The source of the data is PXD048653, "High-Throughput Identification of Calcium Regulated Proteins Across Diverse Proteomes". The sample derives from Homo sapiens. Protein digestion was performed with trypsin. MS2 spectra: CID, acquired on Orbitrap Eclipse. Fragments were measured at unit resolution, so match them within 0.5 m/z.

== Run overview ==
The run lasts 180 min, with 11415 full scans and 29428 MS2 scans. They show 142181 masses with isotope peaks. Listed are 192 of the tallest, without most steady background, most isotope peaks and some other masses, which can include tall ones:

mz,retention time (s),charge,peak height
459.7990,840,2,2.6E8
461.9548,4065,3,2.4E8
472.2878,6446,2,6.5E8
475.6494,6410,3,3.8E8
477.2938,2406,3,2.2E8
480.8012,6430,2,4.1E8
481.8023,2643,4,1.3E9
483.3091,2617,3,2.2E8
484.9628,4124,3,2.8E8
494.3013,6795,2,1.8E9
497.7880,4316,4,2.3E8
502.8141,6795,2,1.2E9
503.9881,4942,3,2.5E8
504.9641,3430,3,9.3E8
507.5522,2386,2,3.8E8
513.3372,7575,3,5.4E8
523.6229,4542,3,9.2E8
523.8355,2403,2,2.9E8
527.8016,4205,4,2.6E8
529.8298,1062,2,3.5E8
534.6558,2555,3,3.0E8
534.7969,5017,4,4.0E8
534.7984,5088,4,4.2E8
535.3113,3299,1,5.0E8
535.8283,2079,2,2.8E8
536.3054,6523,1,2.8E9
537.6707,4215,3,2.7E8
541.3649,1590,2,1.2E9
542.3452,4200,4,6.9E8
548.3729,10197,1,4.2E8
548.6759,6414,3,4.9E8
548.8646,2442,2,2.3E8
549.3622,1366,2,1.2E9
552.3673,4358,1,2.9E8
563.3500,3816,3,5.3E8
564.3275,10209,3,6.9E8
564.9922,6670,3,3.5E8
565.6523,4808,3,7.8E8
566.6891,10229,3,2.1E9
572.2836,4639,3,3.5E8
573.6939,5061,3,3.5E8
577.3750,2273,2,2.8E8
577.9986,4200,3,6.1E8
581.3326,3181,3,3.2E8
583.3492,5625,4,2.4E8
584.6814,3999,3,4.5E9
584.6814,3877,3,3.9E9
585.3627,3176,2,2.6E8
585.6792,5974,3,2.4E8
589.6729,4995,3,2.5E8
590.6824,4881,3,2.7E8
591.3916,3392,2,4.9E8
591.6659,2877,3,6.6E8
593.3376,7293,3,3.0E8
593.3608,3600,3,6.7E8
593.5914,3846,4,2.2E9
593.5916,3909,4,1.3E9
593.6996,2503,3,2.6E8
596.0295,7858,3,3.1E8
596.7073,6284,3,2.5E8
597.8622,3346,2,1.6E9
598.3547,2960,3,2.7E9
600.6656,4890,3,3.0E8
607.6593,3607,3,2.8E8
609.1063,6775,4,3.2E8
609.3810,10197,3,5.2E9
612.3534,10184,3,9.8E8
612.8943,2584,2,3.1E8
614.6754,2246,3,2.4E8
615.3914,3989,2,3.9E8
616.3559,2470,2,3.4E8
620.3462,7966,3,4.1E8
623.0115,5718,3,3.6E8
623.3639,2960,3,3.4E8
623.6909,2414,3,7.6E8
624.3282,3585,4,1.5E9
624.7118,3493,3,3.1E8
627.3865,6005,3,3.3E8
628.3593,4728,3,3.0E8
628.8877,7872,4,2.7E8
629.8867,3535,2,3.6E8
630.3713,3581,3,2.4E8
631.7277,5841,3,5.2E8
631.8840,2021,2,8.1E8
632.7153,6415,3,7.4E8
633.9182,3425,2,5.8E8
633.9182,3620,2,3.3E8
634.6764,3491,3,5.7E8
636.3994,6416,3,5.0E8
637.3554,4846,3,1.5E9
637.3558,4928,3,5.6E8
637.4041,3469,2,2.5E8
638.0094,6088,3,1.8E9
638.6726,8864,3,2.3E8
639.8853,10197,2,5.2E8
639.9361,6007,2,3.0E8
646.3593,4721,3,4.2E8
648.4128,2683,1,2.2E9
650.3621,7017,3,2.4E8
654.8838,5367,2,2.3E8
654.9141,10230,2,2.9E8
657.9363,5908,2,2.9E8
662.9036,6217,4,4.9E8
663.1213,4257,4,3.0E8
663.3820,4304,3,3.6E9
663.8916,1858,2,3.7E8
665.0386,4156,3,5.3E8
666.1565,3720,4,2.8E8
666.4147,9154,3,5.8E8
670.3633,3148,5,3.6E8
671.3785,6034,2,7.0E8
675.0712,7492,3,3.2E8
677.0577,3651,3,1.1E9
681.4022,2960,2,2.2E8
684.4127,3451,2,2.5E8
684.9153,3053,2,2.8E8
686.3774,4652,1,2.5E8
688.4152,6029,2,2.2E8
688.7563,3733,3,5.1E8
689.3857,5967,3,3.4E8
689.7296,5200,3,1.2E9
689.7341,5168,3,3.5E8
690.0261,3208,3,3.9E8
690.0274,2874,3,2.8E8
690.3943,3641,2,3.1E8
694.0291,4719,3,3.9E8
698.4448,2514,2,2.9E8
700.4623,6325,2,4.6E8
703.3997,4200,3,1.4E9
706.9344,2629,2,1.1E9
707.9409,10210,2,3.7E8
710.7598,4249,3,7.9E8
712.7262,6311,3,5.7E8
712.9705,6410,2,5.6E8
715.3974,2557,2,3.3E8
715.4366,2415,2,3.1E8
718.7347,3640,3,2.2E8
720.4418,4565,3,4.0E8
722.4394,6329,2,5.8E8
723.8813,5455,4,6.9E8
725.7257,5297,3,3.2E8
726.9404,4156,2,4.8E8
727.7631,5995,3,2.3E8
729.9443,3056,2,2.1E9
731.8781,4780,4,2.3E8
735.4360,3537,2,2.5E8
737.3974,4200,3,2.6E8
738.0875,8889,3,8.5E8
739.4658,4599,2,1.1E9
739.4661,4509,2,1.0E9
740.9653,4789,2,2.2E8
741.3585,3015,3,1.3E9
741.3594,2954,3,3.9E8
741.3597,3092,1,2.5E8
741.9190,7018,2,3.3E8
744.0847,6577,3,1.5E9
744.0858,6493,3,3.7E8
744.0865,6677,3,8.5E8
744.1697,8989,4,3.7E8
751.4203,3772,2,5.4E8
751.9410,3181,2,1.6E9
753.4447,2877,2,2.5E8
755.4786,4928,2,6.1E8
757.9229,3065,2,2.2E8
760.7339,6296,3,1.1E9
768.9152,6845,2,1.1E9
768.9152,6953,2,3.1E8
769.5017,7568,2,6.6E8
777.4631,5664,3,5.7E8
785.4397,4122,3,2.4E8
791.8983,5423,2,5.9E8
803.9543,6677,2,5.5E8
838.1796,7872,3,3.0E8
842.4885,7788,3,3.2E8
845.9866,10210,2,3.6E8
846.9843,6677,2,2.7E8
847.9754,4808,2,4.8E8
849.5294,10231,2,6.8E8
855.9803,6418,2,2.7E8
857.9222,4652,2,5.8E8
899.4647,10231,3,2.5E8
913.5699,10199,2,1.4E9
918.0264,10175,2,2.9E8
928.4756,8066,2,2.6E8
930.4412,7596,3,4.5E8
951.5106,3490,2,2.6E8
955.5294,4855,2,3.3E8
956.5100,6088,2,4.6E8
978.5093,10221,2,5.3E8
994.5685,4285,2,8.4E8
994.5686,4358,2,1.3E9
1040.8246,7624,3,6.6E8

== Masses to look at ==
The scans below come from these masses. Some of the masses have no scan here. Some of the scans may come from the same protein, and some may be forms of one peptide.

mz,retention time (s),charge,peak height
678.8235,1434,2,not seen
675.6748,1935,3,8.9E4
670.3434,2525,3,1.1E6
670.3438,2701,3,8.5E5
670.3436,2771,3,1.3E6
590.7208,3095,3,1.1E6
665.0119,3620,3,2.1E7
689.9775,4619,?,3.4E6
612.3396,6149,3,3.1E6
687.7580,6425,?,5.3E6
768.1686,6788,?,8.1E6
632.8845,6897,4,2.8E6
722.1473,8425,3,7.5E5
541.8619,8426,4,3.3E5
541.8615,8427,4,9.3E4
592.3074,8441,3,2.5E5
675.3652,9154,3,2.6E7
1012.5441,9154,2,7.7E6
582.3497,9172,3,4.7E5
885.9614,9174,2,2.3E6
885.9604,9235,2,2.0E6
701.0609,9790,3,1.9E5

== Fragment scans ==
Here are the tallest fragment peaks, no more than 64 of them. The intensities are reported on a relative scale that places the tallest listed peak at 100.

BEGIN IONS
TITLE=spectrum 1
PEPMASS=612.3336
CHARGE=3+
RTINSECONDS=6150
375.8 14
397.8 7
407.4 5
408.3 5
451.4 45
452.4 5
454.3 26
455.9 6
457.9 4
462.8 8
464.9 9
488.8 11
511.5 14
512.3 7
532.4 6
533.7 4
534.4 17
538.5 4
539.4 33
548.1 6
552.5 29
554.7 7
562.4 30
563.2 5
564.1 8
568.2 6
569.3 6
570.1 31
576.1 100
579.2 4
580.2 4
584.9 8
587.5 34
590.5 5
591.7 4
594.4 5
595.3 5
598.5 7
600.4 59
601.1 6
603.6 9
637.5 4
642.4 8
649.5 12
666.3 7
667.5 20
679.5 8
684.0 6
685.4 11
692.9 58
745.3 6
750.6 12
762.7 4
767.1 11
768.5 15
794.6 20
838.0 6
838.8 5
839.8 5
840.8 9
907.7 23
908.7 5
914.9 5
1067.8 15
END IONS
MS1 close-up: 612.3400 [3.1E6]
Best match: [TMTpro]-NIFDLC[Carbamidomethyl]TDTK[TMTpro]
Estimated probability: 99%
Annotated peaks:
b7-H2O²⁺	576.1
b9²⁺	692.9
y1	451.4
y7-H2O²⁺	570.1
y2	552.5
b5²⁺	454.3
b5	907.7
b4	794.6
y3	667.5
b6²⁺ or y2-H2O	534.4
y4	768.5
y4-H2O	750.6
y3-H2O	649.5
y5²⁺	464.9
b3	679.5
b8²⁺	642.4
b7²⁺	584.9
b2	532.4
y1 iso1	452.4
b5 iso1	908.7

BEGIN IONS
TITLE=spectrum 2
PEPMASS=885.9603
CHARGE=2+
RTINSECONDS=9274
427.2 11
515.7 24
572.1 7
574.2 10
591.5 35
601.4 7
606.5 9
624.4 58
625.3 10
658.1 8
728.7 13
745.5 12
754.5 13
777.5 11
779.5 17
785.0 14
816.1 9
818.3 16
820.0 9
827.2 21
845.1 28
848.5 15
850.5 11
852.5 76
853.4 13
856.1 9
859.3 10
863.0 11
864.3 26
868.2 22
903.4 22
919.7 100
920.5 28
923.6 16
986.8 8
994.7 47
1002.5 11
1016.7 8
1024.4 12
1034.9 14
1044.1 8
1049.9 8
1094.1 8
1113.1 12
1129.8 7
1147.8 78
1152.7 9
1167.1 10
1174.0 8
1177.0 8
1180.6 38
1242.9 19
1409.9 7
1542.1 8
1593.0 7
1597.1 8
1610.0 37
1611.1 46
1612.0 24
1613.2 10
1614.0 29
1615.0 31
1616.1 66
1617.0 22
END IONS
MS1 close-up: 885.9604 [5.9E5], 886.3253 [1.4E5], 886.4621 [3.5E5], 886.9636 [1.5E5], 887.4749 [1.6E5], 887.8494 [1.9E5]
Best match: [TMTpro]-GFDLDAAWPTFAR
Estimated probability: 99%
Annotated peaks:
y8	919.7
y10	1147.8
b5	852.5
b3	624.4
b7	994.7
b8	1180.6
y5	591.5
y8 iso1	920.5
b6	923.6
y7	848.5
y9	1034.9
b5 iso1	853.4
y6	777.5
b3 iso1	625.3
b3-H2O	606.5
y9-H2O	1016.7
b12	1597.1
y12	1409.9
y10-H2O	1129.8

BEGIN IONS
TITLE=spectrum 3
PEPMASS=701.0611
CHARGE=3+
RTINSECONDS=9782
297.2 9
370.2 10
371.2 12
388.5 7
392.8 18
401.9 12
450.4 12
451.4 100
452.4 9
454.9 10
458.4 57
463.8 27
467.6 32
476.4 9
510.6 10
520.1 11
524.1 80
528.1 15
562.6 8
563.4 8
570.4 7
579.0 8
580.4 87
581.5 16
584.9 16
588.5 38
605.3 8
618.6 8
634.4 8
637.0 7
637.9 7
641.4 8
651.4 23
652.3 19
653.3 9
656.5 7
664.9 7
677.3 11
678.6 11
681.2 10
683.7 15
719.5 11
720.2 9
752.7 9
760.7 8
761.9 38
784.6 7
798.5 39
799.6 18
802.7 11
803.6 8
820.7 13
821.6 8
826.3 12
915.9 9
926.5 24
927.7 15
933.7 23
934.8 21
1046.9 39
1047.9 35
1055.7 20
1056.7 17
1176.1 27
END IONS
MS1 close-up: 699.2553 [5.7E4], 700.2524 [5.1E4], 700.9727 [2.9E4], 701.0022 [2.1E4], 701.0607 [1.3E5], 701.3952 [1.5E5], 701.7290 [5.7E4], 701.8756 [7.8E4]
Best match: [TMTpro]-AELTTLLEQW[Dioxidation]EK[TMTpro]
Estimated probability: 90%
Annotated peaks:
y1	451.4
y2	580.4
b7²⁺	524.1
b6-H2O²⁺	458.4
b7	1046.9
y3	798.5
b10²⁺	761.9
b8²⁺	588.5
b6²⁺	467.6
y4	926.5
b6	933.7
y5	1055.7
y3 iso1	799.6
y5 iso1	1056.7
y6²⁺	584.9
y2 iso1	581.5
y4 iso1	927.7
b5	820.7
b11²⁺	826.3
b5-H2O	802.7
b4	719.5
y1 iso1	452.4
b10-H2O²⁺	752.7
y7²⁺	641.4
b5 iso1	821.6
y2-NH3	563.4
b3	618.6
y2-H2O	562.6

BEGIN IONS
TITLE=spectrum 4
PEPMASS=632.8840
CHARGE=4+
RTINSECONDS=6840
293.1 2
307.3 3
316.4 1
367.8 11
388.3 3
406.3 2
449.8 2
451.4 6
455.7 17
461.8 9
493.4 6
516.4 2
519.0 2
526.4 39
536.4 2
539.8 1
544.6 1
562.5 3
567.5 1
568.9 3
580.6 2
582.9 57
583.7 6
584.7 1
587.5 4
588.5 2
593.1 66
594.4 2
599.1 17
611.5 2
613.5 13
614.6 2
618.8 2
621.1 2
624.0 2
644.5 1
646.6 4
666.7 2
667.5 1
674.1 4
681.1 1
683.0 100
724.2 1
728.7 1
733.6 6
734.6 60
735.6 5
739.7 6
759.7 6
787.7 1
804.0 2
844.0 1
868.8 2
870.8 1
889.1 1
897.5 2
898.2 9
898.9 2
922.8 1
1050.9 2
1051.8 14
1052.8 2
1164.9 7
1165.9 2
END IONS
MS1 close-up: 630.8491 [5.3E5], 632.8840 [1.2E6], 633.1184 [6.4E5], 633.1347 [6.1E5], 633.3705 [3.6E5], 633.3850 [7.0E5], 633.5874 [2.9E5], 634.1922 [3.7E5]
Best match: [TMTpro]-ELVLYEIPTK[TMTpro]PGEK[TMTpro]
Estimated probability: 99%
Annotated peaks:
y7²⁺	683.0
y4	734.6
b7²⁺	582.9
b6²⁺	526.4
y7³⁺	455.7
b6	1051.8
y4²⁺	367.8
b10²⁺	898.2
b5²⁺	461.8
b7	1164.9
b4	759.7
y1	451.4
y8²⁺	739.7
y4 iso1	735.6
b3	646.6
y2-H2O	562.5
b6 iso1	1052.8
b7 iso1	1165.9

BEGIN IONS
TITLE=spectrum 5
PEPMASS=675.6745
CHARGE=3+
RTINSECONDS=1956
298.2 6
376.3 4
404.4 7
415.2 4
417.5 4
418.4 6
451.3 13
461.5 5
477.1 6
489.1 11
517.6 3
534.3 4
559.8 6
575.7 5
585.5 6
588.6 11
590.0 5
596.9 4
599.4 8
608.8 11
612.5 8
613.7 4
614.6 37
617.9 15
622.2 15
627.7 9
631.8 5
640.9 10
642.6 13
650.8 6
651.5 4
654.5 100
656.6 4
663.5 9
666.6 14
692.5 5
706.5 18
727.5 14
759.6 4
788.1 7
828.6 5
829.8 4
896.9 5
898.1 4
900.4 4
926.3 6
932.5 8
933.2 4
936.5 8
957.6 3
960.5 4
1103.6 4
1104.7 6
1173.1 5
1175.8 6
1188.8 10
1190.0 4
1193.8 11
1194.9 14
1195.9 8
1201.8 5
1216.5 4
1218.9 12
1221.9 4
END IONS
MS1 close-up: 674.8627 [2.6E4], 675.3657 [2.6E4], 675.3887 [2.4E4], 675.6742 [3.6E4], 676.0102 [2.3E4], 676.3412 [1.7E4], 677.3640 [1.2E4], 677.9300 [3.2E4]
Best match: [TMTpro]-M[Oxidation]MHSNM[Oxidation]ETLYK[TMTpro]
Estimated probability: 60%
Alternatives: [TMTpro]-MM[Oxidation]HSNM[Oxidation]ETLYK[TMTpro] 35%
The fragments leave the site open.
Annotated peaks (first sequence):
y2	614.6
b9²⁺	706.5
y3	727.5
y1	451.3
y7	1218.9
b8-H2O²⁺	640.9
b7²⁺	599.4
y6	1104.7
y4	828.6
a3	692.5
b5²⁺	461.5
y5	957.6

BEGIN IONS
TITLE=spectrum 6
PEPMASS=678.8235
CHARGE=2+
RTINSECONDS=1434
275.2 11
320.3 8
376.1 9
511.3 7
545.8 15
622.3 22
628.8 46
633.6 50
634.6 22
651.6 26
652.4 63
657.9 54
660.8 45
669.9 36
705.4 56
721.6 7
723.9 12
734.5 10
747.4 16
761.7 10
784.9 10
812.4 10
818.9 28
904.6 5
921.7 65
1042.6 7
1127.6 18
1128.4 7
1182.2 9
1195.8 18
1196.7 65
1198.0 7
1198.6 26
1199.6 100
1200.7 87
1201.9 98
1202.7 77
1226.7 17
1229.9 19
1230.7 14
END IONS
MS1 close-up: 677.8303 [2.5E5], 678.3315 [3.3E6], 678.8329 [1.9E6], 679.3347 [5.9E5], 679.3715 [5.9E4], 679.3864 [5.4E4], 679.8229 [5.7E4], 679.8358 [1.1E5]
Best match: [TMTpro]-MSEC[Carbamidomethyl]PIC[Carbamidomethyl]R
Estimated probability: 60%
Annotated peaks:
y7	921.7
b3	652.4
y5	705.4
precursor-H2O²⁺	669.9
b4	812.4
y7-NH3	904.6

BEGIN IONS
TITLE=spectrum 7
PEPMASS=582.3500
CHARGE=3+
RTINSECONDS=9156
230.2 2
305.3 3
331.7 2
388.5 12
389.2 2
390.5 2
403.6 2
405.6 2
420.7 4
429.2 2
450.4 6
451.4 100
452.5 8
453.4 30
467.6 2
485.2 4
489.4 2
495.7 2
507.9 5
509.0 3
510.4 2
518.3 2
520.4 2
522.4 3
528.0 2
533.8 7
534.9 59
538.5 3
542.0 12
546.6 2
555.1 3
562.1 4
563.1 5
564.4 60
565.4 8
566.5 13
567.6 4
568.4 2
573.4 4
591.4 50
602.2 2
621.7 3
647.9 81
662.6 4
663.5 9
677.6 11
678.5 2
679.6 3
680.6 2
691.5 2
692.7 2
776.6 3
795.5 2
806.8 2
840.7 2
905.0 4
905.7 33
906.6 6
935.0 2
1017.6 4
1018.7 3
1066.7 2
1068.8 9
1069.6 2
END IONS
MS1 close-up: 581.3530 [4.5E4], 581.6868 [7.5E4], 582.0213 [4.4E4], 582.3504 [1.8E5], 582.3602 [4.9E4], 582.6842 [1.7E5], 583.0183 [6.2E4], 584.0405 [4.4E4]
Best match: [TMTpro]-SGDVIEYLLK[TMTpro]
Estimated probability: 99%
Annotated peaks:
y1	451.4
b9²⁺	647.9
y2 or b3	564.4
b7²⁺	534.9
b8²⁺ or y7²⁺	591.4
b6	905.7
b6²⁺	453.4
b5²⁺	388.5
y6²⁺	542.0
y3 or y9²⁺	677.6
b4	663.5
b7	1068.8
y1 iso1	452.5
b6 iso1	906.6
b5	776.6
b7 iso1	1069.6
y4	840.7

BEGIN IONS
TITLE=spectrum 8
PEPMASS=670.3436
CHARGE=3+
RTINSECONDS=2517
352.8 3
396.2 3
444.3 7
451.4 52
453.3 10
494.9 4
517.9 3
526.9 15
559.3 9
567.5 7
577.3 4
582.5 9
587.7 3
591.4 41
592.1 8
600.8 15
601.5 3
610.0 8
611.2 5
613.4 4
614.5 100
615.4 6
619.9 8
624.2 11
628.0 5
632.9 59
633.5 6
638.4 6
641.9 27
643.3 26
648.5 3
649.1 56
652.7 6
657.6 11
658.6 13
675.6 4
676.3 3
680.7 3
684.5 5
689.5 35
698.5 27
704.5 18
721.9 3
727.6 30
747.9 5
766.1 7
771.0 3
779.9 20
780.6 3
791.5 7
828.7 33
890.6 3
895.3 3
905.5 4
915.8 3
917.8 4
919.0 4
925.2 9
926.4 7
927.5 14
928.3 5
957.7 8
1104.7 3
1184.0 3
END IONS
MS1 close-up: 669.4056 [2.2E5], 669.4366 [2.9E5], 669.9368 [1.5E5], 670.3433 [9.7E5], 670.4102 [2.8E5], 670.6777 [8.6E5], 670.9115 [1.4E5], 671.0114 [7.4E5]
Best match: [TMTpro]-MMHSNM[Oxidation]ETLYK[TMTpro]
Estimated probability: 99%
Annotated peaks:
y2	614.5
b8-H2O²⁺	632.9
y1	451.4
b7²⁺	591.4
b9-H2O²⁺	689.5
y4	828.7
y3	727.6
b9²⁺	698.5
b8²⁺	641.9
b10²⁺	779.9
b3	704.5
b6²⁺	526.9
b5²⁺	453.3
b7-H2O²⁺	582.5
y7²⁺	610.0
y5	957.7
b4	791.5
b2	567.5
y2 iso1	615.4
b5	905.5
y6	1104.7
y9²⁺	721.9

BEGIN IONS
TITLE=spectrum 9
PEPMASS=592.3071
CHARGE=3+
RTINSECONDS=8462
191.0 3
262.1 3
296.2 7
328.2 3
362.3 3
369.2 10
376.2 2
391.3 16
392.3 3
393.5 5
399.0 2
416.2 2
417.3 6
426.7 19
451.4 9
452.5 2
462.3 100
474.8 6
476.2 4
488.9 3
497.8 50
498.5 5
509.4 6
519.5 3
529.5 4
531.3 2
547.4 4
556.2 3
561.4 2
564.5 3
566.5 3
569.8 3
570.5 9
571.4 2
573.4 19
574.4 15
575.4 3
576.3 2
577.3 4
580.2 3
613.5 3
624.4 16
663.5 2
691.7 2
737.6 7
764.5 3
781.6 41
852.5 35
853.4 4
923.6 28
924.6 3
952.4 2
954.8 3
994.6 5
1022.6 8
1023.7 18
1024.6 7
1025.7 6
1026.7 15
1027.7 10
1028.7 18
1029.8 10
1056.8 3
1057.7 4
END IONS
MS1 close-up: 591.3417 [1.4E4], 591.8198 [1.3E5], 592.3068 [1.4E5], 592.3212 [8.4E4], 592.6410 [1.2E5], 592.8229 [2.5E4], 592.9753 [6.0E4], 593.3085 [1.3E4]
Compared with scan 2, the neutral mass is about 3.99 Da heavier. The peaks in common include that scan's b3 and b7. Shifted by that mass: scan 2's y6 to 781.6.
Best match: [TMTpro]-GFDLDAAW[Trp->Kynurenin]PTFAR
Estimated probability: 90%
Annotated peaks:
y8²⁺ or b6²⁺	462.3
b7²⁺	497.8
y6	781.6
y7 or b5	852.5
y8 or b6	923.6
y5-H2O	573.4
b3	624.4
y6²⁺	391.3
b4²⁺	369.2
b4	737.6
y5²⁺	296.2
b2	509.4
b7	994.6
b1	362.3
y6-NH3	764.5

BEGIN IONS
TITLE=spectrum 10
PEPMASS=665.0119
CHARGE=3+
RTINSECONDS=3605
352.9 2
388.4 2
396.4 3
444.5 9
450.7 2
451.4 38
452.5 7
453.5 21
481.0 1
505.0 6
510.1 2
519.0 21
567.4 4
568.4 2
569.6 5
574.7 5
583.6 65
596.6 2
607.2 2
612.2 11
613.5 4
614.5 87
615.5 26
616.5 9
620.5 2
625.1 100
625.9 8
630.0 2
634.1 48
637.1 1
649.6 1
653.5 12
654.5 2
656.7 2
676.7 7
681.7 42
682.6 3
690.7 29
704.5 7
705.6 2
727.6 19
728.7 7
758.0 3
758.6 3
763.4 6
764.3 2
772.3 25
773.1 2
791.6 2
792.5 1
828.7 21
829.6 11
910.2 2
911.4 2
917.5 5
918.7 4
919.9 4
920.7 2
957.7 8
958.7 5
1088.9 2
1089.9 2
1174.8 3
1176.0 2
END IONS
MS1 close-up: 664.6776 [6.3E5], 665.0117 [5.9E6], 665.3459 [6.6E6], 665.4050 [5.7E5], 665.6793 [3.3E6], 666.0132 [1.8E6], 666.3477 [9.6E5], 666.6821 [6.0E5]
Compared with scan 8, the neutral mass is about 16.00 Da lighter. Recurring here: that scan's b2, b3, b5²⁺, y1, y2, y3, y4 and y5. Moved by the same mass, divided by the ion's charge: scan 8's b6²⁺ to 519.0, b7²⁺ to 583.6, b8²⁺ to 634.1, b9²⁺ to 690.7, b10²⁺ to 772.3.
Best match: [TMTpro]-MMHSNMETLYK[TMTpro]
Estimated probability: 99%
Annotated peaks:
b8-H2O²⁺	625.1
y2	614.5
b7²⁺	583.6
b8²⁺	634.1
y1	451.4
b9²⁺	690.7
y2 iso1	615.5
b10²⁺	772.3
y4	828.7
b5²⁺	453.5
b6²⁺	519.0
y3	727.6
y4 iso1	829.6
b5-H2O²⁺	444.5
y5	957.7
y1 iso1	452.5
b3	704.5
y3 iso1	728.7
y5 iso1	958.7
b2	567.4
b4²⁺	396.4
b3 iso1	705.6
b2 iso1	568.4

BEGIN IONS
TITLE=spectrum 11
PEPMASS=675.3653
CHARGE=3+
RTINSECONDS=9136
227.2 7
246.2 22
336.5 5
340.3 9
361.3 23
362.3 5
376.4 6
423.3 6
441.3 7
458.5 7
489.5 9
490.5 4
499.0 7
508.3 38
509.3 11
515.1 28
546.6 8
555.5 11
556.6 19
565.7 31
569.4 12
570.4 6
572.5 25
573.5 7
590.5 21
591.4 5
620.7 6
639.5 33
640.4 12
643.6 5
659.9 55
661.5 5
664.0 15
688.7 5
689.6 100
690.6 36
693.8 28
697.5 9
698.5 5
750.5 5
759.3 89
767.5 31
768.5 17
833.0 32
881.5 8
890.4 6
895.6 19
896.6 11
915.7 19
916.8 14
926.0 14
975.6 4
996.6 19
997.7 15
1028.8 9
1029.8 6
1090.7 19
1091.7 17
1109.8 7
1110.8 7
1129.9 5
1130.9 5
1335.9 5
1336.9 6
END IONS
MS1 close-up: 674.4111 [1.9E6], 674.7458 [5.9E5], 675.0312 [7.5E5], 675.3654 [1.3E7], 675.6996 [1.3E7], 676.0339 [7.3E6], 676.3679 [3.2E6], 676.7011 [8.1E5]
Best match: [TMTpro]-ALTVPELTQQMFDAR
Estimated probability: 99%
Annotated peaks:
b4	689.6
b11²⁺	759.3
y4	508.3
b4 iso1	690.6
y5	639.5
b8²⁺	565.7
y6	767.5
b10²⁺	693.8
b7²⁺	515.1
b3-H2O	572.5
y3	361.3
y2	246.2
b3	590.5
b8-H2O²⁺	556.6
y7	895.6
b6	915.7
y8	996.6
y8 iso1	997.7
b6 iso1	916.8
y5 iso1	640.4
y7 iso1	896.6
y4 iso1	509.3
y9²⁺	555.5
b7	1028.8
b2	489.5
y9	1109.8
y8²⁺	499.0
b3-H2O iso1	573.5
b1	376.4
b9-H2O²⁺	620.7
b7 iso1	1029.8
b3 iso1	591.4
y11	1335.9
b8	1129.9
y3 iso1	362.3
a4	661.5

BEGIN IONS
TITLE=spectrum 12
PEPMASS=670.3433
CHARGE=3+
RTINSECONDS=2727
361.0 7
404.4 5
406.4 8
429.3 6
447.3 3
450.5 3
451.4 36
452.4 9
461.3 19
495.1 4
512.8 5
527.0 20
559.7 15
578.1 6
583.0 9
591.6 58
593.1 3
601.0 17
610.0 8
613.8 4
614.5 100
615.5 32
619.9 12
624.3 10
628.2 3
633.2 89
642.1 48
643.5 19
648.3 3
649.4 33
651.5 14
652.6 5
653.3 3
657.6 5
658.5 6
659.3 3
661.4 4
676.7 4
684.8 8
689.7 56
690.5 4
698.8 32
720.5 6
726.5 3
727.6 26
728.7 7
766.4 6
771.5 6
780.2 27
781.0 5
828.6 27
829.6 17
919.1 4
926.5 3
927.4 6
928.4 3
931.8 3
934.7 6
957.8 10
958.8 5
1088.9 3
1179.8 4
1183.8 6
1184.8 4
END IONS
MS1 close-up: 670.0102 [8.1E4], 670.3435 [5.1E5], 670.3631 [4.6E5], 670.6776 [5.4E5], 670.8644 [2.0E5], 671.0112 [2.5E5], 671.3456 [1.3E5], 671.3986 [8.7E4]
Same precursor as scan 8, but 4 min later. A modification may sit on another residue here, which would move the fragments between the two sites. Shared peaks include that scan's b8²⁺, b9²⁺, b10²⁺, y1, y2, y3, y4 and y5.
Best match: [TMTpro]-M[Oxidation]MHSNMETLYK[TMTpro]
Estimated probability: 90%
Alternatives: [TMTpro]-MM[Oxidation]HSNMETLYK[TMTpro] 10%
The fragments leave the site open.
Annotated peaks (first sequence):
y2	614.5
b8-H2O²⁺	633.2
b7²⁺	591.6
b9-H2O²⁺	689.7
b8²⁺	642.1
y1	451.4
y2 iso1	615.5
b9²⁺	698.8
b10²⁺	780.2
y4	828.6
y3	727.6
b6²⁺	527.0
b5²⁺	461.3
y4 iso1	829.6
y5	957.8
y3 iso1	728.7
b3	720.5
b4²⁺	404.4
y5 iso1	958.8

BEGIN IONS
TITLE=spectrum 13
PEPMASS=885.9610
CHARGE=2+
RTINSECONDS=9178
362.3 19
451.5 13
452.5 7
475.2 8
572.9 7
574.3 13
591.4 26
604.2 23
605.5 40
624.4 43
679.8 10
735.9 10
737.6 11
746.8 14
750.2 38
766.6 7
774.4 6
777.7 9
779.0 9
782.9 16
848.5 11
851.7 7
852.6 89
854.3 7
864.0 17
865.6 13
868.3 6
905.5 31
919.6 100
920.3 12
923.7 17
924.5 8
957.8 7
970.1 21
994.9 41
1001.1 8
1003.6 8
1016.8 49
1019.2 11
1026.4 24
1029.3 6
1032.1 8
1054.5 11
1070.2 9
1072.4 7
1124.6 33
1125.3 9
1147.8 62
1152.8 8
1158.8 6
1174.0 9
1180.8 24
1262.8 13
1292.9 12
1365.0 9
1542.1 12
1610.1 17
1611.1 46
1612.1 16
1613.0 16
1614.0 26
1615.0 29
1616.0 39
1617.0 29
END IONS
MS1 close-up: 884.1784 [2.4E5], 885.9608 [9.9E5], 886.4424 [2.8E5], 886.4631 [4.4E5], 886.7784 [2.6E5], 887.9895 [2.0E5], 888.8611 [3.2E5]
Same precursor as scan 2, but 2 min earlier. Recurring here: scan 2's b6, b7, b8, y5, y6, y7, y8 and y10.
Best match: [TMTpro]-GFDLDAAWPTFAR
Estimated probability: 99%
Annotated peaks:
y8	919.6
b5	852.6
y10	1147.8
b3	624.4
b7	994.9
b6-H2O	905.5
y5	591.4
b8	1180.8
b1	362.3
b6	923.7
y5-NH3 or y10²⁺	574.3
y8-H2O²⁺	451.5
y11	1262.8
y7	848.5
b4	737.6
y6	777.7
a8	1152.8
b6 iso1	924.5

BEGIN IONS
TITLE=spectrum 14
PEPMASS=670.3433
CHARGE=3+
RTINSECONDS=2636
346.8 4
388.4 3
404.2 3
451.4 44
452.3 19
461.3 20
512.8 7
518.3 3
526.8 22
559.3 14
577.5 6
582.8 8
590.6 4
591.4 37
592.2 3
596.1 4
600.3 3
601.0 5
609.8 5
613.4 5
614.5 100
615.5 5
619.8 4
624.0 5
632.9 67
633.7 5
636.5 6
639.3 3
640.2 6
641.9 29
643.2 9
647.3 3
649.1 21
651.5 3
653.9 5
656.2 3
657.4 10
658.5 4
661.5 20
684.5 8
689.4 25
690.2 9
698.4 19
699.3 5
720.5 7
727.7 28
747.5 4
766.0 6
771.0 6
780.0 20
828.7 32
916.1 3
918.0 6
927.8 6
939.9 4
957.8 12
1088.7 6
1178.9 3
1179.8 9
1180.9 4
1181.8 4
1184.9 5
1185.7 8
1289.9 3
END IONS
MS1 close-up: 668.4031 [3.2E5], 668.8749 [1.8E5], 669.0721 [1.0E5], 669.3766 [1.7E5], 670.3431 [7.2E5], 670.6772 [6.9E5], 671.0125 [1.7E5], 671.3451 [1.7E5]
The same precursor as scan 12, but 2 min earlier. Recurring here: scan 12's b7²⁺, b8²⁺, b9²⁺, y1, y2, y3, y4 and y5.
Best match: [TMTpro]-M[Oxidation]MHSNMETLYK[TMTpro]
Estimated probability: 85%
Alternatives: [TMTpro]-MM[Oxidation]HSNMETLYK[TMTpro] 10%
The fragments leave the site open.
Annotated peaks (first sequence):
y2	614.5
b8-H2O²⁺	632.9
y1	451.4
b7²⁺	591.4
y4	828.7
b8²⁺	641.9
y3	727.7
b9-H2O²⁺	689.4
b6²⁺	526.8
b5²⁺	461.3
b9²⁺	698.4
y5	957.8
b3	720.5
y6	1088.7
y2 iso1	615.5
b7	1181.8
y8	1289.9

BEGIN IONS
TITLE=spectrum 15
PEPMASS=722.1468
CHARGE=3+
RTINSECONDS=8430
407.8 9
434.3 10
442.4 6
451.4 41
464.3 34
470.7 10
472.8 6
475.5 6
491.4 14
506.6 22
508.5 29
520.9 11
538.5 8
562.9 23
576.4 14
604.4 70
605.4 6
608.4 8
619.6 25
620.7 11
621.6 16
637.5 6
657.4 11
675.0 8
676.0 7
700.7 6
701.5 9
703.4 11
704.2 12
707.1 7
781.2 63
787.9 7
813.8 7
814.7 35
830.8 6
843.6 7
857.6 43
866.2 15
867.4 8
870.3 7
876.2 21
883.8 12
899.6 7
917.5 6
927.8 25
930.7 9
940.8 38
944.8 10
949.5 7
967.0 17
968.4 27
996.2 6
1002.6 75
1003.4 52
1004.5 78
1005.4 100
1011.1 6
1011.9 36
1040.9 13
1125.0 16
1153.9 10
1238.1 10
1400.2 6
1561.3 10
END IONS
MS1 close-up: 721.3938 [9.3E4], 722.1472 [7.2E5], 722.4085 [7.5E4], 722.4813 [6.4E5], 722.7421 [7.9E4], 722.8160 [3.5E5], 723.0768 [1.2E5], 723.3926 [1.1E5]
Best match: [TMTpro]-EGIPLIILAGK[TMTpro]K[TMTpro]
Estimated probability: 99%
Annotated peaks:
b3	604.4
y9²⁺	781.2
b11²⁺	857.6
y1	451.4
y3	940.8
y4	1011.9
b5	814.7
b6²⁺	464.3
b6	927.8
y6²⁺	619.6
y5²⁺	562.9
y4²⁺	506.6
y5	1125.0
y11²⁺	866.2
a3	576.4
b2	491.4
b7	1040.9
y2	883.8
b7²⁺	520.9
y9	1561.3
b1	434.3
b8	1153.9
y6	1238.1
b4	701.5
b3 iso1	605.4
y2²⁺	442.4

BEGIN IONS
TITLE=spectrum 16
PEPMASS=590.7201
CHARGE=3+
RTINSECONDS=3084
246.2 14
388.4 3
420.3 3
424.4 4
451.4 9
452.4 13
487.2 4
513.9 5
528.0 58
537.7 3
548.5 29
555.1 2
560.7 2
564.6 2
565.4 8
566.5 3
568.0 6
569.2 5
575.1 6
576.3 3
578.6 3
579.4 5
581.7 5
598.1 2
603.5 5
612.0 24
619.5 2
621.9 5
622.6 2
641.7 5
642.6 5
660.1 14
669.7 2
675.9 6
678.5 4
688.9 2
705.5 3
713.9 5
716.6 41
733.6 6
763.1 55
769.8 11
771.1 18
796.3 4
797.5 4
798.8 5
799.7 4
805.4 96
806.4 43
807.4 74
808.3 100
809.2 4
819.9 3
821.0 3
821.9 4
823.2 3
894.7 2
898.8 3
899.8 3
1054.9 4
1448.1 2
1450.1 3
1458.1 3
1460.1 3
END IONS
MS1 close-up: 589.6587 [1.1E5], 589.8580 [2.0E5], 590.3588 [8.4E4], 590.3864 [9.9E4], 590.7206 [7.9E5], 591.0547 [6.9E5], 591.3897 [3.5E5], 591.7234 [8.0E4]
Best match: [TMTpro]-FIGK[TMTpro]PAPK[TMTpro]
Estimated probability: 99%
Annotated peaks:
b4²⁺	528.0
y4	716.6
y2	548.5
b6²⁺	612.0
y7²⁺	660.1
b1	452.4
y1	451.4
b2	565.4
y5²⁺	575.1
b4	1054.9
a1	424.4
b2 iso1	566.5
y3	619.5
b3	622.6

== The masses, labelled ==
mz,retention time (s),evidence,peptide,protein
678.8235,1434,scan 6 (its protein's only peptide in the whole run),[TMTpro]-MSEC[Carbamidomethyl]PIC[Carbamidomethyl]R (uncertain),"MIB1 (or a close relative), if the peptide is right (rests on one peptide)"
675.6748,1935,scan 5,[TMTpro]-M[Oxidation]MHSNM[Oxidation]ETLYK[TMTpro] (site uncertain),DIAPH1
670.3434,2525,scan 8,[TMTpro]-MMHSNM[Oxidation]ETLYK[TMTpro],DIAPH1
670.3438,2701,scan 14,[TMTpro]-M[Oxidation]MHSNMETLYK[TMTpro] (site uncertain),DIAPH1
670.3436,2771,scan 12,[TMTpro]-M[Oxidation]MHSNMETLYK[TMTpro] (site uncertain),DIAPH1
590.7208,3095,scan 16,[TMTpro]-FIGK[TMTpro]PAPK[TMTpro],IREB2
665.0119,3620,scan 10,[TMTpro]-MMHSNMETLYK[TMTpro],DIAPH1
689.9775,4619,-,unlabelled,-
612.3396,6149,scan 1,[TMTpro]-NIFDLC[Carbamidomethyl]TDTK[TMTpro],DCAF1
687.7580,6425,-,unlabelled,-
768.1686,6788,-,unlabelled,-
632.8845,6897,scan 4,[TMTpro]-ELVLYEIPTK[TMTpro]PGEK[TMTpro],VARS2
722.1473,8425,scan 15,[TMTpro]-EGIPLIILAGK[TMTpro]K[TMTpro],IREB2
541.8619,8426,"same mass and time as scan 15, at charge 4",[TMTpro]-EGIPLIILAGK[TMTpro]K[TMTpro],IREB2
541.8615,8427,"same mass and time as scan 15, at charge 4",[TMTpro]-EGIPLIILAGK[TMTpro]K[TMTpro],IREB2
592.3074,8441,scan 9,[TMTpro]-GFDLDAAW[Trp->Kynurenin]PTFAR,FYCO1
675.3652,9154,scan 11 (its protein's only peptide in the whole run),[TMTpro]-ALTVPELTQQMFDAR,TUBB6 (rests on one peptide)
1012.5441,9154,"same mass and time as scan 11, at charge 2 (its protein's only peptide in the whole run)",[TMTpro]-ALTVPELTQQMFDAR,TUBB6 (rests on one peptide)
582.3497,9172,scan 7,[TMTpro]-SGDVIEYLLK[TMTpro],VARS2
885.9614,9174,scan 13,[TMTpro]-GFDLDAAWPTFAR,FYCO1
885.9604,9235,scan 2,[TMTpro]-GFDLDAAWPTFAR,FYCO1
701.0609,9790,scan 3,[TMTpro]-AELTTLLEQW[Dioxidation]EK[TMTpro],DCAF1

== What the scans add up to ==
- Scans 1 and 3: 2 peptides of DDB1- and CUL4-associated factor 1 (DCAF1, Q9Y4B6). These scans cover residues 12-23 and 1353-1362 of its 1507 residues.
- Scans 4 and 7: 2 peptides of Valine--tRNA ligase, mitochondrial (VARS2, Q5ST30). These scans cover residues 80-93 and 468-477 of its 1063 residues.
- Scans 15 and 16: 2 peptides of Iron-responsive element-binding protein 2 (IREB2, P48200). These scans cover residues 808-815 and 837-848 of its 963 residues.